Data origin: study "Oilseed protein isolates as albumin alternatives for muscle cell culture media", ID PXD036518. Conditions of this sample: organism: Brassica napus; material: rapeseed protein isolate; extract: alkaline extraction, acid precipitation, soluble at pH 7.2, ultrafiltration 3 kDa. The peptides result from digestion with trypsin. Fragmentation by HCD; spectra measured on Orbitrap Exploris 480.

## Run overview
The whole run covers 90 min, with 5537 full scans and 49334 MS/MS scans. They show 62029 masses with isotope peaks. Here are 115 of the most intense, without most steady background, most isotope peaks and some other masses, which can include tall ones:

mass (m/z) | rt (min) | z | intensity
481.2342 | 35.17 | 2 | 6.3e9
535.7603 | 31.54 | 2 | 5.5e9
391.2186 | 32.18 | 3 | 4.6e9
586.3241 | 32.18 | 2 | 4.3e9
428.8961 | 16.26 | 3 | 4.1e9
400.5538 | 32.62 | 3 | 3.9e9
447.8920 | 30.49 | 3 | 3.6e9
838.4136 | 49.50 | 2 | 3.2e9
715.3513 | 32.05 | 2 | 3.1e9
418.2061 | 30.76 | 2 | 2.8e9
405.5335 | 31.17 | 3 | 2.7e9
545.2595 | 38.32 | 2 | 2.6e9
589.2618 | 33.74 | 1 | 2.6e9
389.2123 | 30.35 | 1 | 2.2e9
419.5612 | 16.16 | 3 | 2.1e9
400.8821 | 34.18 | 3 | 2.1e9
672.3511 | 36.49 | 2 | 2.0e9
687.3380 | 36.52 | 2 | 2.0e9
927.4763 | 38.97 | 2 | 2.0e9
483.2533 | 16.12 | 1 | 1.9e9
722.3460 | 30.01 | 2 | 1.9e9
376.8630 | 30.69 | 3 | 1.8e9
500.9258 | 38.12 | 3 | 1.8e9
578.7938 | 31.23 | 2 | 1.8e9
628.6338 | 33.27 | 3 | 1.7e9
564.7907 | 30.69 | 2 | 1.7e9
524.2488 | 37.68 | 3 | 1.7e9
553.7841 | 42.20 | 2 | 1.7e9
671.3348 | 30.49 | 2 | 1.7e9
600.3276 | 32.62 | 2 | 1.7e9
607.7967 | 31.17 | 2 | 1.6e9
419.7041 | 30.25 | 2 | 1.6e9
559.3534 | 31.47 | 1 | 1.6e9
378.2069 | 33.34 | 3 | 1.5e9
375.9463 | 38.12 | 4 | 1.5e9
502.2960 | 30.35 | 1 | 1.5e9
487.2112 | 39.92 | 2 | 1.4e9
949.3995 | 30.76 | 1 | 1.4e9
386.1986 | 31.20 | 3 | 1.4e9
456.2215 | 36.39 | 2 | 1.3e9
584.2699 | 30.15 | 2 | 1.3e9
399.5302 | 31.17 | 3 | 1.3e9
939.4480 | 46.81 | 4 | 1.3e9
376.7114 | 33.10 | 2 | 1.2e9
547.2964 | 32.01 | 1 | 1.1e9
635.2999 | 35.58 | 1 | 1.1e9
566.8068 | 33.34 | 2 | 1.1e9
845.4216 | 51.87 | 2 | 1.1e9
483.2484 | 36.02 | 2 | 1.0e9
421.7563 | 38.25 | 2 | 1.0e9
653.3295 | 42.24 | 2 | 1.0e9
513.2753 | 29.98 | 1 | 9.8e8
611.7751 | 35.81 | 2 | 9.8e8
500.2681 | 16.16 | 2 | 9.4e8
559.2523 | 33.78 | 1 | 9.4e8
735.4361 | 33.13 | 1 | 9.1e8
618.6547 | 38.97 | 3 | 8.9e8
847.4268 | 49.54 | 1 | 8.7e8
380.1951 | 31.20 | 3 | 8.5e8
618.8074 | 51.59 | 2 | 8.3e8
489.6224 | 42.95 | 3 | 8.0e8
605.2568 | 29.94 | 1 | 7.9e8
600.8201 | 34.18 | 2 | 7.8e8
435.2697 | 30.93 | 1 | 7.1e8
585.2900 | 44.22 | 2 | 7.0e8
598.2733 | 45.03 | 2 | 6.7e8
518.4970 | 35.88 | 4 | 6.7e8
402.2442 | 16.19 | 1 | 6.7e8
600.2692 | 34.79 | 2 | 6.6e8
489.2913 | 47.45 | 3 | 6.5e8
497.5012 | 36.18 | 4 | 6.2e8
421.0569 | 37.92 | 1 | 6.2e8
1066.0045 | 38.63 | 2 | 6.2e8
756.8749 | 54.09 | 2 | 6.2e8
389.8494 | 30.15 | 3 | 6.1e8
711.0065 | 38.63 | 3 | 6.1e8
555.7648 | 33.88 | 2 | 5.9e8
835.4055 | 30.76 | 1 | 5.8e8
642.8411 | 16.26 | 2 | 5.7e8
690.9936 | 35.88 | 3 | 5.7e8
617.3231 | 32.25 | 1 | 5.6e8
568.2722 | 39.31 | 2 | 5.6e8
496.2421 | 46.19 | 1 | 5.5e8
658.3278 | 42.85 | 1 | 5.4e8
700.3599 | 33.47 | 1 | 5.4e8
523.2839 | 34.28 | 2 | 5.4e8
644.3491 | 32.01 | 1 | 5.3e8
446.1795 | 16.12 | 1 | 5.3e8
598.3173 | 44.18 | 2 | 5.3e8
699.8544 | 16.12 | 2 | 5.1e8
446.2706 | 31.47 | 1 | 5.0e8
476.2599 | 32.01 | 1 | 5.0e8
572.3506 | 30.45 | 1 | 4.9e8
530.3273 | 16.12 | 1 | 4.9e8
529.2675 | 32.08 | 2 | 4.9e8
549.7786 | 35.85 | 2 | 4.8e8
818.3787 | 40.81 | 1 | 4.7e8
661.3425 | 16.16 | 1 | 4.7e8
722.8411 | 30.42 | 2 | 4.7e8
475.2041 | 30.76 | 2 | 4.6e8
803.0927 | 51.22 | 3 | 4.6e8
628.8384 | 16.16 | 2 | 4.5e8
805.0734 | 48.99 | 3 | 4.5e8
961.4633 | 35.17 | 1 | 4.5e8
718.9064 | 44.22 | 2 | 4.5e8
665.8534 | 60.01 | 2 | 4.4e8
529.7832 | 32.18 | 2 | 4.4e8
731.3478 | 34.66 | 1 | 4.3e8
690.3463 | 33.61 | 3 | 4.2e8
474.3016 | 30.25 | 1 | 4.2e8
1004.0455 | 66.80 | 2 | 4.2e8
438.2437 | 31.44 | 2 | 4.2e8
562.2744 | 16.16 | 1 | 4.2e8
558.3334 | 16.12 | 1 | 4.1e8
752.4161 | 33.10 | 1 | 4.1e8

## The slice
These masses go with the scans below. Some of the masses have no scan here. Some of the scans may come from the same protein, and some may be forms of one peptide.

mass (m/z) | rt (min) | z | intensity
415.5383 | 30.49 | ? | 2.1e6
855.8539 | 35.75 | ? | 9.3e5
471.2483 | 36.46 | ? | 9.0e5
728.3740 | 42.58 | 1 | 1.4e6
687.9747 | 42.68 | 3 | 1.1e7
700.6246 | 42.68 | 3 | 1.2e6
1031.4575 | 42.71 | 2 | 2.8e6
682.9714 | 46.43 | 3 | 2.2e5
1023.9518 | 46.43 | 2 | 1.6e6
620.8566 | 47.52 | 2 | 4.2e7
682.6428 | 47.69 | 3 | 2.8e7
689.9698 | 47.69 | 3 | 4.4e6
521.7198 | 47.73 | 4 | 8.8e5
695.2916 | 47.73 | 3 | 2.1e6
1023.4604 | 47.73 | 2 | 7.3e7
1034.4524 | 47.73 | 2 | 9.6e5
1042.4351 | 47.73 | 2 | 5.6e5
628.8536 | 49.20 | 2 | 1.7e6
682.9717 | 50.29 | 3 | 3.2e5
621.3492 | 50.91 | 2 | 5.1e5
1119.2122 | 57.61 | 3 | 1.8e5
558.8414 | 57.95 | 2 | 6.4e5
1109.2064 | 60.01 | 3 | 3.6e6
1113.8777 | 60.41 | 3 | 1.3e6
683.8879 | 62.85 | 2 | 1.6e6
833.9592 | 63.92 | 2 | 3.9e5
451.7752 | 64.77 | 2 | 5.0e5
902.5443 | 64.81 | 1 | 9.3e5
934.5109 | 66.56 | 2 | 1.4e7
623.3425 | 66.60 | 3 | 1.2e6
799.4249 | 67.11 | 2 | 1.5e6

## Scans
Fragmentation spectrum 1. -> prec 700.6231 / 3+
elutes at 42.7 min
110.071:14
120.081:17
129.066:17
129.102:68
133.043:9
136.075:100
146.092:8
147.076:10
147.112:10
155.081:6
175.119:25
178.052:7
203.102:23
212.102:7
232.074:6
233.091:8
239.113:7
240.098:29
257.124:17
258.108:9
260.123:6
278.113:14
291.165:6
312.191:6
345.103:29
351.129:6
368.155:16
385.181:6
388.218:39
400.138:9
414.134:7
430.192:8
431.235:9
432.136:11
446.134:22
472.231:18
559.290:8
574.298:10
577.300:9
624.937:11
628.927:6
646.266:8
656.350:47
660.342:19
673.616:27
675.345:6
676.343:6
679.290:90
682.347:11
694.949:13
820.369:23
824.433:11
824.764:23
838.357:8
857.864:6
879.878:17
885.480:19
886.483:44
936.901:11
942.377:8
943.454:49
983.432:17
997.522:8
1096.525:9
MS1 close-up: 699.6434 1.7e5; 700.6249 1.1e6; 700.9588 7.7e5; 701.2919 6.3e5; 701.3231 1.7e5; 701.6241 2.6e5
Annotation: 175.12 is y1 +R, 431.24 is y4 +GQA, 559.29 is y5 +Q, 660.34 is y6 +T, 820.37 is y7 +C[+57.0215], 983.43 is y8 +Y, 1096.53 is y9 +L, 838.36 is y14(2+), 646.27 is y16(3+) +NM[+15.9949], 278.11 is b2 +YN, 679.29 is precursor-64(3+), 694.95 is precursor-17(3+), 257.12 is int(GQA), 385.18 is int(QGQA), 133.04 is immonium C(cam), 136.08 is immonium Y
Top candidate: YNM[+15.9949]NANEILYC[+57.0215]TQGQAR and a calcium ion in place of two protons (+37.947 Da), position not fixed by the fragments, leaning

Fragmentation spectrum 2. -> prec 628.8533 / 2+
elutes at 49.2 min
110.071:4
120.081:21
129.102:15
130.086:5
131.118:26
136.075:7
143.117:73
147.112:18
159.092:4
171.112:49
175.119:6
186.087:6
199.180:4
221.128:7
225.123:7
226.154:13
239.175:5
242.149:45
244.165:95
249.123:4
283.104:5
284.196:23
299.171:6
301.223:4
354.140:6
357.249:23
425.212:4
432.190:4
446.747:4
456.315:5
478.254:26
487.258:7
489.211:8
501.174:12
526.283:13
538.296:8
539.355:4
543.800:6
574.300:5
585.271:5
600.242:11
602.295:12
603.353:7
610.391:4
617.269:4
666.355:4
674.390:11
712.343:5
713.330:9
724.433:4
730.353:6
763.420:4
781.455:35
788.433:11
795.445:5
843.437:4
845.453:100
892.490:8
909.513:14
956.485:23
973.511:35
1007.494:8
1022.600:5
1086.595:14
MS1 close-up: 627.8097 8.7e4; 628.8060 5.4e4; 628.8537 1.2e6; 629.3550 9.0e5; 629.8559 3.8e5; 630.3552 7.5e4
Annotation: 147.11 is y1 +K, 244.17 is y2 +P, 357.25 is y3 +L, 456.32 is y4 +V, 603.35 is y5 +M[+15.9949], 674.39 is y6 +A, 788.43 is y7 +N, 845.45 is y8 +G, 973.51 is y9 +Q, 487.26 is y9(2+), 1086.60 is y10 +L, 543.80 is y10(2+), 171.11 is b2 +GI, 284.20 is b3 +L, 129.10 is y1-18, 130.09 is y1-17, 226.15 is y2-18, 539.36 is y5-64, 610.39 is y6-64, 724.43 is y7-64, 781.46 is y8-64, 909.51 is y9-64, 956.49 is y9-17, 1022.60 is y10-64, 143.12 is a2, 186.09 is int(QG), 242.15 is int(LQ), 299.17 is int(LQG), 432.19 is int(NAM[+15.9949]V)
Top candidate: GILQGNAM[+15.9949]VLPK, tentative; alternatively GIIQGNAM[+15.9949]VLPK, tentative

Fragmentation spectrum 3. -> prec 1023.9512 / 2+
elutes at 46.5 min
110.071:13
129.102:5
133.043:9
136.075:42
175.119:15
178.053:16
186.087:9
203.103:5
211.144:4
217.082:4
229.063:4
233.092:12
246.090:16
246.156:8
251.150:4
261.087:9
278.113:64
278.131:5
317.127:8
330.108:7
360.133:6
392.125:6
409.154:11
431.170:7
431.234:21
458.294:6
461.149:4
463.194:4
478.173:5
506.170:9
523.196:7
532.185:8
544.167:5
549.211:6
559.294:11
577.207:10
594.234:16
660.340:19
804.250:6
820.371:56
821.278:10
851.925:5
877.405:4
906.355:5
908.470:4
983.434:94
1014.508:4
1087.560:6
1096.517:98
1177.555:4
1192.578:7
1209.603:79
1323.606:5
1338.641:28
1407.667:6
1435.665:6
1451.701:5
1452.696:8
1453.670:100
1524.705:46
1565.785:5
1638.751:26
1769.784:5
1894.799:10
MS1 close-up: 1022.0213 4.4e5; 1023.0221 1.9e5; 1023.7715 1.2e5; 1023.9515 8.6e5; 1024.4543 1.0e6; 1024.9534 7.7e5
Annotation: 175.12 is y1 +R, 246.16 is y2 +A, 431.23 is y4 +GQ, 559.29 is y5 +Q, 660.34 is y6 +T, 820.37 is y7 +C[+57.0215], 983.43 is y8 +Y, 1096.52 is y9 +L, 1209.60 is y10 +I, 1338.64 is y11 +E, 1453.67 is y12 +N[+0.9840], 1524.71 is y13 +A, 1638.75 is y14 +N, 1769.78 is y15 +M, 278.11 is b2 +YN, 409.15 is b3 +M, 523.20 is b4 +N, 594.23 is b5 +A, 1192.58 is y10-17, 1435.67 is y12-18, 261.09 is b2-17, 392.13 is b3-17, 506.17 is b4-17, 577.21 is b5-17, 821.28 is b7-17, 186.09 is int(NA), 246.09 is int(NM), 317.13 is int(MNA), 360.13 is int(NMN), 431.17 is int(NMNA), 133.04 is immonium C(cam), 136.08 is immonium Y
Top candidate: YNMNAN[+0.9840]EILYC[+57.0215]TQGQAR, confident

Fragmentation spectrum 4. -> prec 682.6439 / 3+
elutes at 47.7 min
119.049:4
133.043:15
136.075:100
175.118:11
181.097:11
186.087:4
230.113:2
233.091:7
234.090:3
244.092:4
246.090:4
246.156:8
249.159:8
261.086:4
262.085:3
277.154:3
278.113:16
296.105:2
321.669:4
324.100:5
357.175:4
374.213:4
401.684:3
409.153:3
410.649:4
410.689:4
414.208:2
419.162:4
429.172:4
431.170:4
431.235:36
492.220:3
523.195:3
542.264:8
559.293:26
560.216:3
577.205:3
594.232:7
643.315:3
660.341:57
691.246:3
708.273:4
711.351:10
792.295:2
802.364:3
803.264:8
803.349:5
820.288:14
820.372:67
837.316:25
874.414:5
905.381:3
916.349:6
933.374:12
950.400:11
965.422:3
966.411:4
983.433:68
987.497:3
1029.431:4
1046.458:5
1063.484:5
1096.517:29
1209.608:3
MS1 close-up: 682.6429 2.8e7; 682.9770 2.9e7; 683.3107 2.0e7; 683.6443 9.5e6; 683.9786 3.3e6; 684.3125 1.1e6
Relative to scan 3, this peptide measures about 0.98 Da lighter. The peaks in common include scan 3's y2, y4, y5, y6, y7, y8, y9 and y10.
Annotation: 175.12 is y1 +R, 246.16 is y2 +A, 374.21 is y3 +Q, 431.24 is y4 +G, 559.29 is y5 +Q, 660.34 is y6 +T, 820.37 is y7 +C[+57.0215], 410.69 is y7(2+), 983.43 is y8 +Y, 492.22 is y8(2+), 1096.52 is y9 +L, 1209.61 is y10 +I, 278.11 is b2 +YN, 409.15 is b3 +M, 523.20 is b4 +N, 594.23 is b5 +A, 708.27 is b6 +N, 837.32 is b7 +E, 950.40 is b8 +I, 1063.48 is b9 +L, 414.21 is y4-17, 542.26 is y5-17, 643.32 is y6-17, 321.67 is y6-18(2+), 802.36 is y7-18, 803.35 is y7-17, 401.68 is y7-18(2+), 965.42 is y8-18, 966.41 is y8-17, 261.09 is b2-17, 577.21 is b5-17, 691.25 is b6-17, 820.29 is b7-17, 933.37 is b8-17, 1046.46 is b9-17, 186.09 is int(NA), 230.11 is int(TQ), 234.09 is int(C[+57.0215]T-28), 244.09 is int(NE), 246.09 is int(NM), 249.16 is int(LY-28), 262.09 is int(C[+57.0215]T), 277.15 is int(LY), 296.11 is int(YC[+57.0215]-28), 324.10 is int(YC[+57.0215]), 357.18 is int(NEI), 429.17 is int(NANE), 431.17 is int(NMNA), 133.04 is immonium C(cam), 136.08 is immonium Y
Top candidate: YNMNANEILYC[+57.0215]TQGQAR, confident

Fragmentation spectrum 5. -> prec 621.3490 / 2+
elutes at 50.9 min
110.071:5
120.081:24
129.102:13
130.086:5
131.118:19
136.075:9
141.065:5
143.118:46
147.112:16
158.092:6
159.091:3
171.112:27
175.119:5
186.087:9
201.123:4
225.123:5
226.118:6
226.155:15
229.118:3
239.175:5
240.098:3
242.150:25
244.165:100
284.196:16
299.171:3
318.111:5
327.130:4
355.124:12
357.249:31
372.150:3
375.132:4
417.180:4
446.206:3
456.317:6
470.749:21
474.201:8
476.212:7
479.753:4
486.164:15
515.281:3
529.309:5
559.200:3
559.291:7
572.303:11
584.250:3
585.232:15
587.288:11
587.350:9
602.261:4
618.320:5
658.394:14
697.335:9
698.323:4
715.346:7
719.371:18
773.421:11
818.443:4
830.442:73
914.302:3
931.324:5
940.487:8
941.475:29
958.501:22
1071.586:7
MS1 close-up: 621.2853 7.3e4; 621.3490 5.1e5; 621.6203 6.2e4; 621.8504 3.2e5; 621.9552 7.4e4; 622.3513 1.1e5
Annotation: 147.11 is y1 +K, 244.17 is y2 +P, 357.25 is y3 +L, 456.32 is y4 +V, 658.39 is y6 +AM, 773.42 is y7 +N[+0.9840], 830.44 is y8 +G, 958.50 is y9 +Q, 479.75 is y9(2+), 1071.59 is y10 +L, 171.11 is b2 +GI, 284.20 is b3 +L, 129.10 is y1-18, 130.09 is y1-17, 226.16 is y2-18, 941.48 is y9-17, 143.12 is a2, 158.09 is int(QG-28), 186.09 is int(QG), 242.15 is int(LQ), 299.17 is int(LQG), 318.11 is int(N[+0.9840]AM), 372.15 is int(QGN[+0.9840]A), 375.13 is int(GN[+0.9840]AM), 417.18 is int(N[+0.9840]AMV)
Top candidate: GILQGN[+0.9840]AMVLPK, tentative; alternatively GIIQGN[+0.9840]AMVLPK, tentative

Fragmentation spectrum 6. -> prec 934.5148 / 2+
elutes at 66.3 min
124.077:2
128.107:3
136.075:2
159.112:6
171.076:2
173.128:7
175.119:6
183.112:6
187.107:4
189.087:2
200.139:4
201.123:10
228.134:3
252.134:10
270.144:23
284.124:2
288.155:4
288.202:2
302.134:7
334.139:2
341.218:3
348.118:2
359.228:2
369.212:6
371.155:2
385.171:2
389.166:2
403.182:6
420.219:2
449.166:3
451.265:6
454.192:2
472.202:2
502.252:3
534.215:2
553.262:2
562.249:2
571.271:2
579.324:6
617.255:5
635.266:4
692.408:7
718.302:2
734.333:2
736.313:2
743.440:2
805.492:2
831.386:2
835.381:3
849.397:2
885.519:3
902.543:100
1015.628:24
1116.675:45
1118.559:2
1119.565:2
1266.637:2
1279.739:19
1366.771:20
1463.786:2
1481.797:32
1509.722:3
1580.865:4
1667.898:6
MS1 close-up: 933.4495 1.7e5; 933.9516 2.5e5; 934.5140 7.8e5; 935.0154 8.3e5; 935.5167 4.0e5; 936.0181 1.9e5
Annotation: 175.12 is y1 +R, 288.20 is y2 +I, 451.27 is y3 +Y, 579.32 is y4 +Q, 692.41 is y5 +L, 805.49 is y6 +I, 902.54 is y7 +P, 1015.63 is y8 +L, 1116.68 is y9 +T, 1279.74 is y10 +Y, 1366.77 is y11 +S, 1481.80 is y12 +N[+0.9840], 1580.87 is y13 +V, 1667.90 is y14 +S, 201.12 is b2 +VT, 288.16 is b3 +S, 502.25 is b5 +VN[+0.9840], 885.52 is y7-17, 1463.79 is y12-18, 183.11 is b2-18, 270.14 is b3-18, 369.21 is b4-18, 571.27 is b6-18, 734.33 is b7-18, 835.38 is b8-18, 173.13 is a2, 159.11 is int(SV-28), 171.08 is int(TS-18), 187.11 is int(SV), 189.09 is int(TS), 284.12 is int(SVN[+0.9840]-18), 302.13 is int(SVN[+0.9840]), 389.17 is int(SVN[+0.9840]S), 403.18 is int(TSVN[+0.9840]), 136.08 is immonium Y
Top candidate: VTSVN[+0.9840]SYTLPILQYIR, confident

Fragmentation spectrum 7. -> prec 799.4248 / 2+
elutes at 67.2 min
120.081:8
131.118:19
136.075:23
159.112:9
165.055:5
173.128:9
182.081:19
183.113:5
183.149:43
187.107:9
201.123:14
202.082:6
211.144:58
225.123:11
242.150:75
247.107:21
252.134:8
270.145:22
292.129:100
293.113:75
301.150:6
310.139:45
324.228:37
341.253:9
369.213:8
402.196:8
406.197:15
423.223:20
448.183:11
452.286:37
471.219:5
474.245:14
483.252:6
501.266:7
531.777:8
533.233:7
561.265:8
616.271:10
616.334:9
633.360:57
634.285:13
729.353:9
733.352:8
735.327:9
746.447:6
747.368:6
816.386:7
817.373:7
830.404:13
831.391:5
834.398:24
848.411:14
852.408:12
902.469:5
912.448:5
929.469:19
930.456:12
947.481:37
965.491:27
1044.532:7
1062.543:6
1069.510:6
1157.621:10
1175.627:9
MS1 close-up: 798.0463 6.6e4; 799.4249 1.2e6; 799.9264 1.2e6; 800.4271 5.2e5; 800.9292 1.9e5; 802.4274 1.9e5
Annotation: 182.08 is y1 +Y, 310.14 is y2 +Q, 423.22 is y3 +L, 633.36 is y5 +PI, 746.45 is y6 +L, 201.12 is b2 +VT, 501.27 is b5 +SVN, 852.41 is b8 +SYT, 965.49 is b9 +L, 1062.54 is b10 +P, 1175.63 is b11 +I, 292.13 is y2-18, 293.11 is y2-17, 406.20 is y3-17, 616.33 is y5-17, 183.11 is b2-18, 270.15 is b3-18, 369.21 is b4-18, 483.25 is b5-18, 733.35 is b7-18, 834.40 is b8-18, 947.48 is b9-18, 1044.53 is b10-18, 1157.62 is b11-18, 173.13 is a2, 159.11 is int(SV-28), 183.15 is int(LP-28), 187.11 is int(SV), 202.08 is int(NS), 211.14 is int(LP), 242.15 is int(LQ), 301.15 is int(SVN), 324.23 is int(LPI), 402.20 is int(TSVN), 452.29 is int(PILQ), 136.08 is immonium Y
Top candidate: VTSVNSYTLPILQY, confident

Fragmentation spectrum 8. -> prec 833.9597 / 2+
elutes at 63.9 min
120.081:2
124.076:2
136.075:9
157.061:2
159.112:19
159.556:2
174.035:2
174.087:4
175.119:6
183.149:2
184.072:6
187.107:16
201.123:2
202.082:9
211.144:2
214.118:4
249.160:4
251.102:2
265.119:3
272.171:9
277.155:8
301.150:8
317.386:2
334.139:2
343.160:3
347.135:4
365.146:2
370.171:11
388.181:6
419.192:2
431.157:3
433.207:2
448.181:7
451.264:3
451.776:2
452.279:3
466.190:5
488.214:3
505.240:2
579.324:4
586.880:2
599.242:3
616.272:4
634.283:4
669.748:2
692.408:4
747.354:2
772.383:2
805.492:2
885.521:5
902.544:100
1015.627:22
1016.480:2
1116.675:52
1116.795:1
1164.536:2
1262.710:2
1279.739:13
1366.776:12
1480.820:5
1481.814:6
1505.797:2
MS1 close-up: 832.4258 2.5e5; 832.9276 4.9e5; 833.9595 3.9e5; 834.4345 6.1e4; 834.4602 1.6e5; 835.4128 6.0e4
Relative to scan 6, this peptide measures about 201.11 Da lighter. The peaks in common include that scan's y4, y5, y6, y7, y8, y9, y10 and y11. Shifted by that mass: scan 6's b5 to 301.15 (b3 here).
Annotation: 175.12 is y1 +R, 451.26 is y3 +YI, 579.32 is y4 +Q, 692.41 is y5 +L, 805.49 is y6 +I, 902.54 is y7 +P, 451.78 is y7(2+), 1015.63 is y8 +L, 1116.68 is y9 +T, 1279.74 is y10 +Y, 1366.78 is y11 +S, 1480.82 is y12 +N, 187.11 is b2 +SV, 301.15 is b3 +N, 388.18 is b4 +S, 885.52 is y7-17, 1262.71 is y10-17, 370.17 is b4-18, 634.28 is b6-18, 159.11 is a2, 174.09 is int(NS-28), 183.15 is int(LP-28), 184.07 is int(NS-18), 202.08 is int(NS), 211.14 is int(LP), 214.12 is int(VN), 249.16 is int(YI-28), 251.10 is int(SY), 265.12 is int(YT), 277.16 is int(YI), 347.14 is int(NSY-18), 365.15 is int(NSY), 466.19 is int(NSYT), 136.08 is immonium Y, 1481.81 is y12 iso1
Top candidate: SVNSYTLPILQYIR, confident

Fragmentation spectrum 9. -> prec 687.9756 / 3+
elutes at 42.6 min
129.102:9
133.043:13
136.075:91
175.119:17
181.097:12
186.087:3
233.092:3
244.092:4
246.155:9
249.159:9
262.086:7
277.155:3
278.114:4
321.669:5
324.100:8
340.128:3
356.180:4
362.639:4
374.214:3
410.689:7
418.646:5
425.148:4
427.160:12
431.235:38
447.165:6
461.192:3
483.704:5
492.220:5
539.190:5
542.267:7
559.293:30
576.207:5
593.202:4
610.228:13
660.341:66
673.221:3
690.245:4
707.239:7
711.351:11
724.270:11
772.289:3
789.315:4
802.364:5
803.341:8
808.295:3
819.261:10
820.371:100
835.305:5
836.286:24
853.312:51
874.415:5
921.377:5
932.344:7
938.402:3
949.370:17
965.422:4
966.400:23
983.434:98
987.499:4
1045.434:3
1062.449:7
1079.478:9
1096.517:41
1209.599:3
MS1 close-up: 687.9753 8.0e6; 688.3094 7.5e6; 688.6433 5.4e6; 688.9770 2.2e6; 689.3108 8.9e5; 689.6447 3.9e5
Against scan 4, the neutral mass is about 16.00 Da heavier. Recurring here: scan 4's y5, y6, y7, y7(2+), y8, y8(2+), y9 and y10. Shifted by that mass: that scan's b3 to 425.15, b4 to 539.19, b5 to 610.23, b6 to 724.27, b7 to 853.31.
Annotation: 175.12 is y1 +R, 246.16 is y2 +A, 374.21 is y3 +Q, 431.24 is y4 +G, 559.29 is y5 +Q, 660.34 is y6 +T, 820.37 is y7 +C[+57.0215], 410.69 is y7(2+), 983.43 is y8 +Y, 492.22 is y8(2+), 1096.52 is y9 +L, 1209.60 is y10 +I, 278.11 is b2 +YN, 425.15 is b3 +M[+15.9949], 539.19 is b4 +N, 610.23 is b5 +A, 724.27 is b6 +N, 853.31 is b7 +E, 966.40 is b8 +I, 1079.48 is b9 +L, 542.27 is y5-17, 321.67 is y6-18(2+), 802.36 is y7-18, 803.34 is y7-17, 965.42 is y8-18, 483.70 is y8-17(2+), 593.20 is b5-17, 707.24 is b6-17, 789.32 is b7-64, 835.31 is b7-18, 836.29 is b7-17, 949.37 is b8-17, 1062.45 is b9-17, 938.40 is a8, 186.09 is int(NA), 244.09 is int(NE), 249.16 is int(LY-28), 262.09 is int(NM[+15.9949]), 277.16 is int(LY), 324.10 is int(YC[+57.0215]), 447.17 is int(NM[+15.9949]NA), 133.04 is immonium C(cam), 136.08 is immonium Y
Top candidate: YNM[+15.9949]NANEILYC[+57.0215]TQGQAR, confident

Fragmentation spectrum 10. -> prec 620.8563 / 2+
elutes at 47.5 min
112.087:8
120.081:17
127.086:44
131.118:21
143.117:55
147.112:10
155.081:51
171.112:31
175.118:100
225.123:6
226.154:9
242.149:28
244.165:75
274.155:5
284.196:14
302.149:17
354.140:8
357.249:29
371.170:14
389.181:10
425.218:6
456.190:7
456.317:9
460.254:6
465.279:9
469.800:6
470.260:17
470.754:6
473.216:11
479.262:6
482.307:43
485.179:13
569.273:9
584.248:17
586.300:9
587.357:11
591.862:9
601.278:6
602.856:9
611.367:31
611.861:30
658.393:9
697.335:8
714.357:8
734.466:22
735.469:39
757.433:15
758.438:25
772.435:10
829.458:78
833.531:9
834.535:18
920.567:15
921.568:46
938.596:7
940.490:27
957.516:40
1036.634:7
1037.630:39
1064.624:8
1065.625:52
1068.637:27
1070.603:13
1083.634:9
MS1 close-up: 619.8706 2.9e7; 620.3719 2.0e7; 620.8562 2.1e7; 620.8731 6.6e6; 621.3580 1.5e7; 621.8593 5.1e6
Annotation: 147.11 is y1 +K, 244.17 is y2 +P, 357.25 is y3 +L, 456.32 is y4 +V, 587.36 is y5 +M, 658.39 is y6 +A, 772.44 is y7 +N, 829.46 is y8 +G, 957.52 is y9 +Q, 479.26 is y9(2+), 1070.60 is y10 +L, 171.11 is b2 +GI, 284.20 is b3 +L, 226.15 is y2-18, 940.49 is y9-17, 470.75 is y9-17(2+), 143.12 is a2
Top candidate: GILQGNAMVLPK, tentative; alternatively GIIQGNAMVLPK, tentative

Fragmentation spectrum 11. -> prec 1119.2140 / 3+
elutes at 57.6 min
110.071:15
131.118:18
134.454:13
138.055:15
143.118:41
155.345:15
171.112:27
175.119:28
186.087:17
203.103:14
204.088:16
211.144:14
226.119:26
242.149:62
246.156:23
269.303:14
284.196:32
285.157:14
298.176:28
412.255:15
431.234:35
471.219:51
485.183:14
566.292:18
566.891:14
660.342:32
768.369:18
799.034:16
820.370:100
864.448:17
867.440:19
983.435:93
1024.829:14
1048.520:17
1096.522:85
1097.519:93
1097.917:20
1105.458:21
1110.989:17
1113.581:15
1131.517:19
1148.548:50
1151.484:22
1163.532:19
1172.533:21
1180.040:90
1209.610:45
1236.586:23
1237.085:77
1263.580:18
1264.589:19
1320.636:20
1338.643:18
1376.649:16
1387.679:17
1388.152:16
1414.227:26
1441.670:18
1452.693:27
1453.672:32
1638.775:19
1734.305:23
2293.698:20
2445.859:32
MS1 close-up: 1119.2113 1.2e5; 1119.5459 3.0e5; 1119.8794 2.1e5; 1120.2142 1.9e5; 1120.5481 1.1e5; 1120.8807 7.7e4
Against scan 9, the neutral mass is about 1293.72 Da heavier. The peaks in common include scan 9's y1, y2, y4, y6, y7, y8, y9 and y10.
Annotation: 175.12 is y1 +R, 246.16 is y2 +A, 431.23 is y4 +GQ, 660.34 is y6 +TQ, 820.37 is y7 +C[+57.0215], 983.44 is y8 +Y, 1096.52 is y9 +L, 1209.61 is y10 +I, 1338.64 is y11 +E, 1452.69 is y12 +N, 1131.52 is y18(2+), 1180.04 is y19(2+) +P, 1236.59 is y20(2+) +L, 171.11 is b2 +GI, 284.20 is b3 +L, 412.26 is b4 +Q, 1320.64 is y11-18, 566.29 is b6-17, 768.37 is b8-17, 867.44 is b9-17, 143.12 is a2, 186.09 is int(QG), 211.14 is int(LP), 242.15 is int(LQ), 298.18 is int(PK[+72.0211]), 1097.52 is y9 iso1
Top candidate: GILQGNAMVLPK[+72.0211]YNM[+15.9949]NANEILYC[+57.0215]TQGQAR, tentative

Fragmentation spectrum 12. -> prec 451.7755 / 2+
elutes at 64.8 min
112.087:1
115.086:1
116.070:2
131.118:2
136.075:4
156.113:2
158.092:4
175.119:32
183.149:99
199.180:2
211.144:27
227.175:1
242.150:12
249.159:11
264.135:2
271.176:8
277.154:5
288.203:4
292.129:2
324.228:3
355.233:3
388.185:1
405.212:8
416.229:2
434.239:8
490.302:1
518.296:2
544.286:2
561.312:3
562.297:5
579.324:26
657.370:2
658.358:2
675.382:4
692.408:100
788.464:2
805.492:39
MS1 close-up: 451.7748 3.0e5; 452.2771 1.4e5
Against scan 8, this peptide measures about 764.37 Da lighter. Shared peaks include that scan's y1, y4, y5 and y6.
Annotation: 175.12 is y1 +R, 288.20 is y2 +I, 579.32 is y4 +QY, 692.41 is y5 +L, 805.49 is y6 +I, 211.14 is b2 +PI, 324.23 is b3 +L, 158.09 is y1-17, 271.18 is y2-17, 434.24 is y3-17, 561.31 is y4-18, 562.30 is y4-17, 675.38 is y5-17, 788.46 is y6-17, 183.15 is a2, 199.18 is int(IL-28), 227.18 is int(IL), 242.15 is int(LQ), 249.16 is int(YI-28), 264.14 is int(QY-28), 277.15 is int(YI), 292.13 is int(QY), 355.23 is int(ILQ), 405.21 is int(LQY), 518.30 is int(ILQY), 112.09 is immonium R-17, 136.08 is immonium Y
Top candidate: PILQYIR, confident

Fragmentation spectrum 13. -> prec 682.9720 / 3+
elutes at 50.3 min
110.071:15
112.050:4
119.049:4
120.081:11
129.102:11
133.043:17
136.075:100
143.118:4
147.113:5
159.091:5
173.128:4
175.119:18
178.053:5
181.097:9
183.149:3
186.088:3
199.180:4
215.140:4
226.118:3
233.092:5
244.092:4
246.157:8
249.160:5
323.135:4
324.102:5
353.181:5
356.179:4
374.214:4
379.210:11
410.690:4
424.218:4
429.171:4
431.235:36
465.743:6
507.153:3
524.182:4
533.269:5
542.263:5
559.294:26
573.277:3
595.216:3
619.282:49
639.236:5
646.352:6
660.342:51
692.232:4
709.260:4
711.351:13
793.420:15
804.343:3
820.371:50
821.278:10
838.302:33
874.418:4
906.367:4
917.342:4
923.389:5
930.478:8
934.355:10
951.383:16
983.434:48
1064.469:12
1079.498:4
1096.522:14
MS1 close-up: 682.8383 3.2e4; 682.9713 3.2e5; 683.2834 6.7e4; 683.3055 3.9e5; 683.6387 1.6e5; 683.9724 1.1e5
The same neutral mass as scan 3, in a different charge state, but 4 min later. A modification may sit on another residue here, which would move the fragments between the two sites. Shared peaks include scan 3's y1, y2, y4, y5, y6, y7, y8 and y9.
Annotation: 175.12 is y1 +R, 246.16 is y2 +A, 374.21 is y3 +Q, 431.24 is y4 +G, 559.29 is y5 +Q, 660.34 is y6 +T, 820.37 is y7 +C[+57.0215], 410.69 is y7(2+), 983.43 is y8 +Y, 1096.52 is y9 +L, 524.18 is b4, 595.22 is b5 +A, 709.26 is b6 +N, 838.30 is b7 +E, 951.38 is b8 +I, 1064.47 is b9 +L, 542.26 is y5-17, 1079.50 is y9-17, 507.15 is b4-17, 692.23 is b6-17, 821.28 is b7-17, 934.36 is b8-17, 923.39 is a8, 186.09 is int(NA), 244.09 is int(NE), 324.10 is int(YC[+57.0215]), 429.17 is int(NANE), 133.04 is immonium C(cam), 136.08 is immonium Y
Top candidate: YN[+0.9840]MNANEILYC[+57.0215]TQGQAR, leaning; alternatively YNMN[+0.9840]ANEILYC[+57.0215]TQGQAR, doubtful

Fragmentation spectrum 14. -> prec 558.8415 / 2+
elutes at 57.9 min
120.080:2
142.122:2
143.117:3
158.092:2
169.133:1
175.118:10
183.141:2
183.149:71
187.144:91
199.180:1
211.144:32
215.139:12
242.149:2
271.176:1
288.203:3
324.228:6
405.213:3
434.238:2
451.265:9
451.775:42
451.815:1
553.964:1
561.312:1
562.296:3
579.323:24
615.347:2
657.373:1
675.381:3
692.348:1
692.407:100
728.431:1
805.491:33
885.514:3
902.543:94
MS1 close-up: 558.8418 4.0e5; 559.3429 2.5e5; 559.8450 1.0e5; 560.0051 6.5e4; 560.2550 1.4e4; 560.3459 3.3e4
Relative to scan 12, this peptide measures about 214.13 Da heavier. Shared peaks include scan 12's y1, y2, y4, y5 and y6.
Annotation: 175.12 is y1 +R, 288.20 is y2 +I, 451.27 is y3 +Y, 579.32 is y4 +Q, 692.41 is y5 +L, 805.49 is y6 +I, 902.54 is y7 +P, 451.78 is y7(2+), 215.14 is b2 +TL, 158.09 is y1-17, 271.18 is y2-17, 434.24 is y3-17, 561.31 is y4-18, 562.30 is y4-17, 675.38 is y5-17, 885.51 is y7-17, 187.14 is a2, 183.15 is int(LP-28), 211.14 is int(LP), 242.15 is int(LQ), 324.23 is int(LPI), 405.21 is int(LQY), 615.35 is int(PILQY), 728.43 is int(PILQYI)
Top candidate: TLPILQYIR, confident

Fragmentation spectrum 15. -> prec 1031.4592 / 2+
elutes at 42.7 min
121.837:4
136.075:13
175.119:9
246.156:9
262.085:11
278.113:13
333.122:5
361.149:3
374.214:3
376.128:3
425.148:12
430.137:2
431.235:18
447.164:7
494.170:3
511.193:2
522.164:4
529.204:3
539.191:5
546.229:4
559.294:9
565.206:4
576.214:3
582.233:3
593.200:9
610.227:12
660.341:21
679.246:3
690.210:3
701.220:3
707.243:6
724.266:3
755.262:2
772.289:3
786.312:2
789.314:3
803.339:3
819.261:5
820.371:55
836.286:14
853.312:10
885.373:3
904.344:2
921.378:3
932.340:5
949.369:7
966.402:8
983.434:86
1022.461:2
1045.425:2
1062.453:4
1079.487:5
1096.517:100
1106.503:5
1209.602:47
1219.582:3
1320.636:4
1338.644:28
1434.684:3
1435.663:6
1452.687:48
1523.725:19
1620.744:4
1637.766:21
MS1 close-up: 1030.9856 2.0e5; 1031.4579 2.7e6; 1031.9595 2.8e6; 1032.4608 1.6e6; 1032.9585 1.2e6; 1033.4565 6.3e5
Same neutral mass as scan 9, in a different charge state and at about the same time. The peaks in common include that scan's y3, y4, y5, y6, y7, y8, y9 and y10.
Annotation: 175.12 is y1 +R, 246.16 is y2 +A, 374.21 is y3 +Q, 431.24 is y4 +G, 559.29 is y5 +Q, 660.34 is y6 +T, 820.37 is y7 +C[+57.0215], 983.43 is y8 +Y, 1096.52 is y9 +L, 1209.60 is y10 +I, 1338.64 is y11 +E, 1452.69 is y12 +N, 1523.73 is y13 +A, 1637.77 is y14 +N, 278.11 is b2 +YN, 425.15 is b3 +M[+15.9949], 539.19 is b4 +N, 610.23 is b5 +A, 724.27 is b6 +N, 853.31 is b7 +E, 966.40 is b8 +I, 1079.49 is b9 +L, 803.34 is y7-17, 1320.64 is y11-18, 1434.68 is y12-18, 1435.66 is y12-17, 1620.74 is y14-17, 361.15 is b3-64, 522.16 is b4-17, 546.23 is b5-64, 593.20 is b5-17, 707.24 is b6-17, 789.31 is b7-64, 836.29 is b7-17, 949.37 is b8-17, 1062.45 is b9-17, 511.19 is a4, 582.23 is a5, 1022.46 is precursor-18(2+), 262.09 is int(NM[+15.9949]), 333.12 is int(M[+15.9949]NA), 376.13 is int(NM[+15.9949]N), 447.16 is int(NM[+15.9949]NA), 136.08 is immonium Y
Top candidate: YNM[+15.9949]NANEILYC[+57.0215]TQGQAR, confident

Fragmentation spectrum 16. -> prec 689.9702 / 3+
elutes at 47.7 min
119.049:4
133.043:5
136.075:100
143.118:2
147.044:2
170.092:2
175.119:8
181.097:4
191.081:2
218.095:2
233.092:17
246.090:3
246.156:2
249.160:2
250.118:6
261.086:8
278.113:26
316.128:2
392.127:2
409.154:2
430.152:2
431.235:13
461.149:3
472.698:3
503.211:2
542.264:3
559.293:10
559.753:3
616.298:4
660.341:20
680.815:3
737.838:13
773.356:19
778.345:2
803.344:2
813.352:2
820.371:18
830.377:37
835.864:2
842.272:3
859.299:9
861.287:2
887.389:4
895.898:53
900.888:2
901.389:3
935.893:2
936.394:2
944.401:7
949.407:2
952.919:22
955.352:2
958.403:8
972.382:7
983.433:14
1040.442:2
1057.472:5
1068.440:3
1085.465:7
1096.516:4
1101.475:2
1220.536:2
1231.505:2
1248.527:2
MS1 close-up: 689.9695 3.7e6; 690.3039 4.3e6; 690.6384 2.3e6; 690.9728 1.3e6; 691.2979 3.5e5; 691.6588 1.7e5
Compared with scan 4, this peptide measures about 21.98 Da heavier. The peaks in common include that scan's y1, y2, y4, y5, y6, y7, y8 and y9. Shifted by that mass: that scan's b7 to 859.30, b8 to 972.38, b9 to 1085.47.
Annotation: 175.12 is y1 +R, 246.16 is y2 +A, 431.24 is y4 +GQ, 559.29 is y5 +Q, 660.34 is y6 +T, 820.37 is y7 +C[+57.0215], 983.43 is y8 +Y, 1096.52 is y9 +L, 680.82 is y11(2+) +E[+21.9819]I, 737.84 is y12(2+) +N, 773.36 is y13(2+) +A, 830.38 is y14(2+) +N, 895.90 is y15(2+) +M, 952.92 is y16(2+) +N, 278.11 is b2 +YN, 409.15 is b3 +M, 859.30 is b7, 972.38 is b8 +I, 1085.47 is b9 +L, 1248.53 is b10 +Y, 542.26 is y5-17, 803.34 is y7-17, 887.39 is y15-17(2+), 944.40 is y16-17(2+), 261.09 is b2-17, 392.13 is b3-17, 842.27 is b7-17, 955.35 is b8-17, 1068.44 is b9-17, 1231.51 is b10-17, 250.12 is a2, 1057.47 is a9, 1220.54 is a10, 218.10 is int(NM-28), 246.09 is int(NM), 133.04 is immonium C(cam), 136.08 is immonium Y
Top candidate: YNMNANEILYC[+57.0215]TQGQAR with a sodium ion in place of a proton (+21.982 Da) (unlocalised), fairly confident

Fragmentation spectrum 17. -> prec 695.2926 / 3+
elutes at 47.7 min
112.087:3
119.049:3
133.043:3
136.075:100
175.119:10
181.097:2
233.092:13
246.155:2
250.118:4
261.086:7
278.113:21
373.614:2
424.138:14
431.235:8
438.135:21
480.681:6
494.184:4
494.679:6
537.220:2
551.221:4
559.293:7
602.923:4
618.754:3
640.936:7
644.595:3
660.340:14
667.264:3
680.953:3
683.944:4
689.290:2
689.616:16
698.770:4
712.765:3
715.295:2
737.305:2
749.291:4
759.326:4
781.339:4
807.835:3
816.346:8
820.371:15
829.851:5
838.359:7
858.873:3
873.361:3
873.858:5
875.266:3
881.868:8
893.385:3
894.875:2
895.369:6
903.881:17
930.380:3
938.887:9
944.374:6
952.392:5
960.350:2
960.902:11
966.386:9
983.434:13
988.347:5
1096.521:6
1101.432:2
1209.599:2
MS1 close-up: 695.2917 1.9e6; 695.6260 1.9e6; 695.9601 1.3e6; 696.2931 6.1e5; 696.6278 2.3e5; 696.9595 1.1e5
Compared with scan 4, the neutral mass is about 37.95 Da heavier. Recurring here: that scan's y2, y4, y5, y6, y7, y8, y9 and y10. Moved by the same mass: scan 4's b7 to 875.27, b8 to 988.35, b9 to 1101.43.
Annotation: 175.12 is y1 +R, 246.16 is y2 +A, 431.24 is y4 +GQ, 559.29 is y5 +Q, 660.34 is y6 +T, 820.37 is y7 +C[+57.0215], 983.43 is y8 +Y, 1096.52 is y9 +L, 1209.60 is y10 +I, 781.34 is y13(2+) +ANE[+37.9469], 838.36 is y14(2+) +N, 903.88 is y15(2+) +M, 602.92 is y15(3+), 960.90 is y16(2+) +N, 640.94 is y16(3+), 278.11 is b2 +YN, 875.27 is b7, 988.35 is b8 +I, 1101.43 is b9 +L, 737.31 is y12-17(2+), 829.85 is y14-17(2+), 894.88 is y15-18(2+), 895.37 is y15-17(2+), 952.39 is y16-17(2+), 261.09 is b2-17, 250.12 is a2, 960.35 is a8, 689.29 is precursor-18(3+), 689.62 is precursor-17(3+), 112.09 is immonium R-17, 133.04 is immonium C(cam), 136.08 is immonium Y
Top candidate: YNMNANEILYC[+57.0215]TQGQAR and a calcium ion in place of two protons (+37.947 Da), position not fixed by the fragments, fairly confident

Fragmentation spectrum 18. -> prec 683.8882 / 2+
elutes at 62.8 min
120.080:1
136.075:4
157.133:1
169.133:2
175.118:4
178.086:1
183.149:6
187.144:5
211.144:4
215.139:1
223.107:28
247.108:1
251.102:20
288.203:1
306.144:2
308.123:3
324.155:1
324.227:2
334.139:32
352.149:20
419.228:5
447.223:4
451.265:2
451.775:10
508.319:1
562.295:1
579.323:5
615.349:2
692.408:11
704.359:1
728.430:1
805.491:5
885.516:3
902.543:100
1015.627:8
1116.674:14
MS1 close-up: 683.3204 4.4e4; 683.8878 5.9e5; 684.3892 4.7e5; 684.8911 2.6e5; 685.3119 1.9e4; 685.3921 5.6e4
Relative to scan 14, the neutral mass is about 250.09 Da heavier. The peaks in common include scan 14's y1, y2, y3, y4, y5, y6, y7 and y7(2+).
Annotation: 175.12 is y1 +R, 288.20 is y2 +I, 451.27 is y3 +Y, 579.32 is y4 +Q, 692.41 is y5 +L, 805.49 is y6 +I, 902.54 is y7 +P, 451.78 is y7(2+), 1015.63 is y8 +L, 508.32 is y8(2+), 1116.67 is y9 +T, 251.10 is b2 +SY, 352.15 is b3 +T, 885.52 is y7-17, 334.14 is b3-18, 447.22 is b4-18, 223.11 is a2, 324.16 is a3, 183.15 is int(LP-28), 187.14 is int(TL-28), 211.14 is int(LP), 215.14 is int(TL), 324.23 is int(LPI), 615.35 is int(PILQY), 728.43 is int(PILQYI), 136.08 is immonium Y
Top candidate: SYTLPILQYIR, confident

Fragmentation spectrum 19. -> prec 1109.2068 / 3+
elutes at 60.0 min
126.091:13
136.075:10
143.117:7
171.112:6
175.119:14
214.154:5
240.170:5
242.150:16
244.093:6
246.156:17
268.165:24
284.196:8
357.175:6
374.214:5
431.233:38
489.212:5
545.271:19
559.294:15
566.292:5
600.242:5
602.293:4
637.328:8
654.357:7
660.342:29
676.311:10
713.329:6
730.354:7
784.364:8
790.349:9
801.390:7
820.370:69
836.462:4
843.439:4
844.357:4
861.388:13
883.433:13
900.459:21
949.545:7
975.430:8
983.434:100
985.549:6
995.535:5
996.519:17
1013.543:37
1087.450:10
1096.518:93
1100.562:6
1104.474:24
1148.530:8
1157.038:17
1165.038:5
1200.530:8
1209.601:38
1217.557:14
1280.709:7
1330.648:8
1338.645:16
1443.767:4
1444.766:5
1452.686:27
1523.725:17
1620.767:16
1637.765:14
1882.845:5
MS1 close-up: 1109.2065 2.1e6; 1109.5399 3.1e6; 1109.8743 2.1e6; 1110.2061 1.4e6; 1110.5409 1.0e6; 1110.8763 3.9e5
Relative to scan 9, the neutral mass is about 1263.69 Da heavier. Shared peaks include that scan's y3, y4, y5, y6, y7, y8, y9 and y10.
Annotation: 175.12 is y1 +R, 246.16 is y2 +A, 374.21 is y3 +Q, 431.23 is y4 +G, 559.29 is y5 +Q, 660.34 is y6 +T, 820.37 is y7 +C[+57.0215], 983.43 is y8 +Y, 1096.52 is y9 +L, 1209.60 is y10 +I, 1338.65 is y11 +E, 1452.69 is y12 +N, 1523.73 is y13 +A, 1637.77 is y14 +N, 1882.85 is y16 +NM, 1157.04 is y19(2+) +PK[+42.0106]Y, 171.11 is b2 +GI, 284.20 is b3 +L, 654.36 is b7, 801.39 is b8 +M[+15.9949], 900.46 is b9 +V, 1013.54 is b10 +L, 1280.71 is b12 +PK[+42.0106], 1443.77 is b13 +Y, 1148.53 is y19-17(2+), 566.29 is b6-17, 637.33 is b7-17, 784.36 is b8-17, 836.46 is b9-64, 883.43 is b9-17, 949.55 is b10-64, 995.54 is b10-18, 996.52 is b10-17, 143.12 is a2, 985.55 is a10, 214.15 is int(LQ-28), 240.17 is int(PK[+42.0106]-28), 242.15 is int(LQ), 244.09 is int(NE), 268.17 is int(PK[+42.0106]), 357.18 is int(NEI), 545.27 is int(PK[+42.0106]YN), 676.31 is int(PK[+42.0106]YNM), 790.35 is int(PK[+42.0106]YNMN), 126.09 is immonium K(ac)-17, 136.08 is immonium Y, 1444.77 is b13 iso1
Top candidate: GILQGNAM[+15.9949]VLPK[+42.0106]YNMNANEILYC[+57.0215]TQGQAR, fairly confident

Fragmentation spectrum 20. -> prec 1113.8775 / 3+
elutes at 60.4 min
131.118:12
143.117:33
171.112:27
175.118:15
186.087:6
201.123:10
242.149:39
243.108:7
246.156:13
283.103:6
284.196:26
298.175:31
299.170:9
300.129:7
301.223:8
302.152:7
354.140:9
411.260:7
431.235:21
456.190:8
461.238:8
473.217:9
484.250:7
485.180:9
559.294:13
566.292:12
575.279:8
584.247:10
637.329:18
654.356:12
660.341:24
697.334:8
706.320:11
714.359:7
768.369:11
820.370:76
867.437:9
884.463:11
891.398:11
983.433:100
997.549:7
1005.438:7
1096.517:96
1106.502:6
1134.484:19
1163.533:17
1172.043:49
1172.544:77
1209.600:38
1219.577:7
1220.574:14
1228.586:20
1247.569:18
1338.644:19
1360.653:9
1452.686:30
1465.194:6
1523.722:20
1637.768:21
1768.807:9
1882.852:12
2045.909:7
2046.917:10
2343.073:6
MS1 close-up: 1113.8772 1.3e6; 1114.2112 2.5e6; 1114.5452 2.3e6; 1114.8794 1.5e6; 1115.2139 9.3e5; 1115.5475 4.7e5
Relative to scan 4, this peptide measures about 1293.70 Da heavier. Shared peaks include scan 4's y2, y4, y5, y6, y7, y8, y9 and y10.
Annotation: 175.12 is y1 +R, 246.16 is y2 +A, 431.24 is y4 +GQ, 559.29 is y5 +Q, 660.34 is y6 +T, 820.37 is y7 +C[+57.0215], 983.43 is y8 +Y, 1096.52 is y9 +L, 1209.60 is y10 +I, 1338.64 is y11 +E, 1452.69 is y12 +N, 1523.72 is y13 +A, 1637.77 is y14 +N, 1768.81 is y15 +M, 1882.85 is y16 +N, 2045.91 is y17 +Y, 2343.07 is y19 +PK[+72.0211], 1172.04 is y19(2+), 1228.59 is y20(2+) +L, 171.11 is b2 +GI, 284.20 is b3 +L, 654.36 is b7, 884.46 is b9 +MV, 997.55 is b10 +L, 1163.53 is y19-17(2+), 1219.58 is y20-18(2+), 566.29 is b6-17, 637.33 is b7-17, 768.37 is b8-17, 867.44 is b9-17, 143.12 is a2, 186.09 is int(QG), 242.15 is int(LQ), 243.11 is int(GNA), 298.18 is int(PK[+72.0211]), 299.17 is int(LQG), 300.13 is int(QGN), 302.15 is int(AMV), 411.26 is int(LPK[+72.0211]), 461.24 is int(PK[+72.0211]Y), 575.28 is int(PK[+72.0211]YN), 706.32 is int(PK[+72.0211]YNM), 1172.54 is y19(2+) iso1, 2046.92 is y17 iso1
Top candidate: GILQGNAMVLPK[+72.0211]YNMNANEILYC[+57.0215]TQGQAR, leaning

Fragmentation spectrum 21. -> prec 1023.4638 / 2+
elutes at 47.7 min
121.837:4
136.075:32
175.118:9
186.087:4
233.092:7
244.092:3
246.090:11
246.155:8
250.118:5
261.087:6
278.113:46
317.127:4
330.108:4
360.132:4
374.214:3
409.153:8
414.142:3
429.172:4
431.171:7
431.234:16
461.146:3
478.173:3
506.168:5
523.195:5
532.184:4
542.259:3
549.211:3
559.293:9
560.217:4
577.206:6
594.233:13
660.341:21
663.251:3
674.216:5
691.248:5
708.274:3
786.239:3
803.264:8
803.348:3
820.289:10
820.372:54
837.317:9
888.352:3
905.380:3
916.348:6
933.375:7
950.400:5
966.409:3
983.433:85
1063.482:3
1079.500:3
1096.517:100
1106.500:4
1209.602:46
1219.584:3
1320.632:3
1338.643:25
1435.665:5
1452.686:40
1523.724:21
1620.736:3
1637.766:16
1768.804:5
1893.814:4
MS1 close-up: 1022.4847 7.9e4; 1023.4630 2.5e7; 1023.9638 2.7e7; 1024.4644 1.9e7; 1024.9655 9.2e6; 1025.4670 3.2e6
Same neutral mass as scan 4, at another charge and at about the same time. The peaks in common include scan 4's y3, y4, y5, y6, y7, y8, y9 and y10.
Annotation: 175.12 is y1 +R, 246.16 is y2 +A, 374.21 is y3 +Q, 431.23 is y4 +G, 559.29 is y5 +Q, 660.34 is y6 +T, 820.37 is y7 +C[+57.0215], 983.43 is y8 +Y, 1096.52 is y9 +L, 1209.60 is y10 +I, 1338.64 is y11 +E, 1452.69 is y12 +N, 1523.72 is y13 +A, 1637.77 is y14 +N, 1768.80 is y15 +M, 278.11 is b2 +YN, 409.15 is b3 +M, 523.20 is b4 +N, 594.23 is b5 +A, 708.27 is b6 +N, 837.32 is b7 +E, 950.40 is b8 +I, 1063.48 is b9 +L, 803.35 is y7-17, 966.41 is y8-17, 1079.50 is y9-17, 1320.63 is y11-18, 1435.67 is y12-17, 1620.74 is y14-17, 261.09 is b2-17, 506.17 is b4-17, 577.21 is b5-17, 691.25 is b6-17, 820.29 is b7-17, 933.38 is b8-17, 250.12 is a2, 186.09 is int(NA), 244.09 is int(NE), 246.09 is int(NM), 317.13 is int(MNA), 360.13 is int(NMN), 429.17 is int(NANE), 431.17 is int(NMNA), 136.08 is immonium Y
Top candidate: YNMNANEILYC[+57.0215]TQGQAR, confident

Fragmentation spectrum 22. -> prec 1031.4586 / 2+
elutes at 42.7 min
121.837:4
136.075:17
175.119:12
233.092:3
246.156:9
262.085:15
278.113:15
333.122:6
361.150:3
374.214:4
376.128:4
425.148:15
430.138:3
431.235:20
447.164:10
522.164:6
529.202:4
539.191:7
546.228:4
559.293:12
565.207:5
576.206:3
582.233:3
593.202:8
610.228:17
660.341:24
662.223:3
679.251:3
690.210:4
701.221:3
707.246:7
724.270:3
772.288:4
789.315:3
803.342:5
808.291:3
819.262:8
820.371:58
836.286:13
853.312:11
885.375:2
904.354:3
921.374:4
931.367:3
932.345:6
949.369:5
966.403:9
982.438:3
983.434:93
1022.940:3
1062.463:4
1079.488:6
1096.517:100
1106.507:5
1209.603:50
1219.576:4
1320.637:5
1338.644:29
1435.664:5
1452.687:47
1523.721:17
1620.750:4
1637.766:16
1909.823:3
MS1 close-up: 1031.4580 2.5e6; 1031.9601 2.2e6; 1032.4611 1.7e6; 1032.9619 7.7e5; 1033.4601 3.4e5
Same precursor as scan 15 and at about the same time. Shared peaks include scan 15's y7, y8, y9, y10, y11, y12, y13 and y14.
Annotation: 175.12 is y1 +R, 246.16 is y2 +A, 374.21 is y3 +Q, 431.24 is y4 +G, 559.29 is y5 +Q, 660.34 is y6 +T, 820.37 is y7 +C[+57.0215], 983.43 is y8 +Y, 1096.52 is y9 +L, 1209.60 is y10 +I, 1338.64 is y11 +E, 1452.69 is y12 +N, 1523.72 is y13 +A, 1637.77 is y14 +N, 278.11 is b2 +YN, 425.15 is b3 +M[+15.9949], 539.19 is b4 +N, 610.23 is b5 +A, 724.27 is b6 +N, 853.31 is b7 +E, 966.40 is b8 +I, 1079.49 is b9 +L, 803.34 is y7-17, 1320.64 is y11-18, 1435.66 is y12-17, 1620.75 is y14-17, 361.15 is b3-64, 522.16 is b4-17, 546.23 is b5-64, 593.20 is b5-17, 707.25 is b6-17, 789.32 is b7-64, 836.29 is b7-17, 949.37 is b8-17, 1062.46 is b9-17, 582.23 is a5, 1022.94 is precursor-17(2+), 262.09 is int(NM[+15.9949]), 333.12 is int(M[+15.9949]NA), 376.13 is int(NM[+15.9949]N), 447.16 is int(NM[+15.9949]NA), 136.08 is immonium Y
Top candidate: YNM[+15.9949]NANEILYC[+57.0215]TQGQAR, confident

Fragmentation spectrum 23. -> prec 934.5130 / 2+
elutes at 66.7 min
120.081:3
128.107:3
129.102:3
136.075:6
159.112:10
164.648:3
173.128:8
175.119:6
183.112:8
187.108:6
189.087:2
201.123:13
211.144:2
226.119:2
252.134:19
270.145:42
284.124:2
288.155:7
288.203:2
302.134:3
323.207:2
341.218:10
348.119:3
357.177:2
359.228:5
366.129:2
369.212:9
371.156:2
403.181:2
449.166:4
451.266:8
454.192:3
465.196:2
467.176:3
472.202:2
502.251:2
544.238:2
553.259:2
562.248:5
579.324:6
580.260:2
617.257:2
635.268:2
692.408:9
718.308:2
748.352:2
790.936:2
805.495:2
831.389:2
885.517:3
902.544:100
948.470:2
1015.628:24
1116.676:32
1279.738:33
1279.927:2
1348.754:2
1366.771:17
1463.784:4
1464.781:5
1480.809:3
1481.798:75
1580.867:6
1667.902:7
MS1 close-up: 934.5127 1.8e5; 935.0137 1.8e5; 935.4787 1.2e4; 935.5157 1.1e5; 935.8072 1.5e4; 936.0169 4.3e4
Same precursor as scan 6 and at about the same time. Recurring here: scan 6's y7, y8, y9, y10, y11, y12, y13 and y14.
Annotation: 175.12 is y1 +R, 288.20 is y2 +I, 451.27 is y3 +Y, 579.32 is y4 +Q, 692.41 is y5 +L, 805.50 is y6 +I, 902.54 is y7 +P, 1015.63 is y8 +L, 1116.68 is y9 +T, 1279.74 is y10 +Y, 1366.77 is y11 +S, 1481.80 is y12 +N[+0.9840], 1580.87 is y13 +V, 790.94 is y13(2+), 1667.90 is y14 +S, 201.12 is b2 +VT, 288.16 is b3 +S, 502.25 is b5 +VN[+0.9840], 885.52 is y7-17, 1348.75 is y11-18, 1463.78 is y12-18, 1464.78 is y12-17, 183.11 is b2-18, 270.15 is b3-18, 369.21 is b4-18, 948.47 is b9-18, 173.13 is a2, 159.11 is int(SV-28), 187.11 is int(SV), 189.09 is int(TS), 211.14 is int(LP), 284.12 is int(SVN[+0.9840]-18), 302.13 is int(SVN[+0.9840]), 348.12 is int(N[+0.9840]SY-18), 366.13 is int(N[+0.9840]SY), 403.18 is int(TSVN[+0.9840]), 465.20 is int(VN[+0.9840]SY), 467.18 is int(N[+0.9840]SYT), 136.08 is immonium Y
Top candidate: VTSVN[+0.9840]SYTLPILQYIR, confident

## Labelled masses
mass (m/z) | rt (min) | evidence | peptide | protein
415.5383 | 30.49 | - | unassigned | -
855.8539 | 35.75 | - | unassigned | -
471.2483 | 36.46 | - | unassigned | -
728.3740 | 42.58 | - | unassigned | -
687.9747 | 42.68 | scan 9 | YNM[+15.9949]NANEILYC[+57.0215]TQGQAR | CRU1
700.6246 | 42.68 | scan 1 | YNM[+15.9949]NANEILYC[+57.0215]TQGQAR with a calcium ion in place of two protons (+37.947 Da); the site is not settled (uncertain) | CRU1, if the peptide is right
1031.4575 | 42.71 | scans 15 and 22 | YNM[+15.9949]NANEILYC[+57.0215]TQGQAR | CRU1
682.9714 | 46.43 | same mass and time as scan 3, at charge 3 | YNMNAN[+0.9840]EILYC[+57.0215]TQGQAR | CRU1
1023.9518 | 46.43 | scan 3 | YNMNAN[+0.9840]EILYC[+57.0215]TQGQAR | CRU1
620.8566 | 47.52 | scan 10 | GILQGNAMVLPK (I or L uncertain) | CRU1
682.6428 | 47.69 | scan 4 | YNMNANEILYC[+57.0215]TQGQAR | CRU1
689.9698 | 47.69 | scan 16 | YNMNANEILYC[+57.0215]TQGQAR with a sodium ion in place of a proton (+21.982 Da); the site is not settled | CRU1
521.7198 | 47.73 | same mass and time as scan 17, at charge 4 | YNMNANEILYC[+57.0215]TQGQAR + a calcium ion in place of two protons (+37.947 Da) (site open) | CRU1
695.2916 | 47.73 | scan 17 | YNMNANEILYC[+57.0215]TQGQAR + a calcium ion in place of two protons (+37.947 Da) (site open) | CRU1
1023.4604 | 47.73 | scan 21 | YNMNANEILYC[+57.0215]TQGQAR | CRU1
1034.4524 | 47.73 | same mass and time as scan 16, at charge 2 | YNMNANEILYC[+57.0215]TQGQAR, carrying a sodium ion in place of a proton (+21.982 Da) at an undetermined site | CRU1
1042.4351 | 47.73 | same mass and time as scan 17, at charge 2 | YNMNANEILYC[+57.0215]TQGQAR with a calcium ion in place of two protons (+37.947 Da) (unlocalised) | CRU1
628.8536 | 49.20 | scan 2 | GILQGNAM[+15.9949]VLPK (I or L uncertain) | CRU1
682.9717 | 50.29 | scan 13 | YN[+0.9840]MNANEILYC[+57.0215]TQGQAR (site uncertain) | CRU1
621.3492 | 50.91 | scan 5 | GILQGN[+0.9840]AMVLPK (I or L uncertain) | CRU1
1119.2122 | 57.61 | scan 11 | GILQGNAMVLPK[+72.0211]YNM[+15.9949]NANEILYC[+57.0215]TQGQAR (uncertain) | CRU1, if the peptide is right
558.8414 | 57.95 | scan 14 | TLPILQYIR | CRU1
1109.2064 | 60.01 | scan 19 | GILQGNAM[+15.9949]VLPK[+42.0106]YNMNANEILYC[+57.0215]TQGQAR | CRU1
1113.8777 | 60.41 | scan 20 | GILQGNAMVLPK[+72.0211]YNMNANEILYC[+57.0215]TQGQAR (uncertain) | CRU1, if the peptide is right
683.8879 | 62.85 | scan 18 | SYTLPILQYIR | CRU1
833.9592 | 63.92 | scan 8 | SVNSYTLPILQYIR | CRU1
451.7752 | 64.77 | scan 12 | PILQYIR | CRU1
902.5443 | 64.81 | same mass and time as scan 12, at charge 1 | PILQYIR | CRU1
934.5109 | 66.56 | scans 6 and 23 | VTSVN[+0.9840]SYTLPILQYIR | CRU1
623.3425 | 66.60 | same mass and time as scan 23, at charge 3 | VTSVN[+0.9840]SYTLPILQYIR | CRU1
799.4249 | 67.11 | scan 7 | VTSVNSYTLPILQY | CRU1

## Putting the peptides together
- Scans 2, 3, 4, 5, 6, 7, 8, 9, 10, 12, 13, 14, 15, 16, 17, 18, 19, 21, 22 and 23: 9 peptides of Cruciferin CRU1 (CRU1, P33525). These scans cover residues 350-365 and 371-399 of its 509 residues. Scans 1, 11 and 20 may belong here too.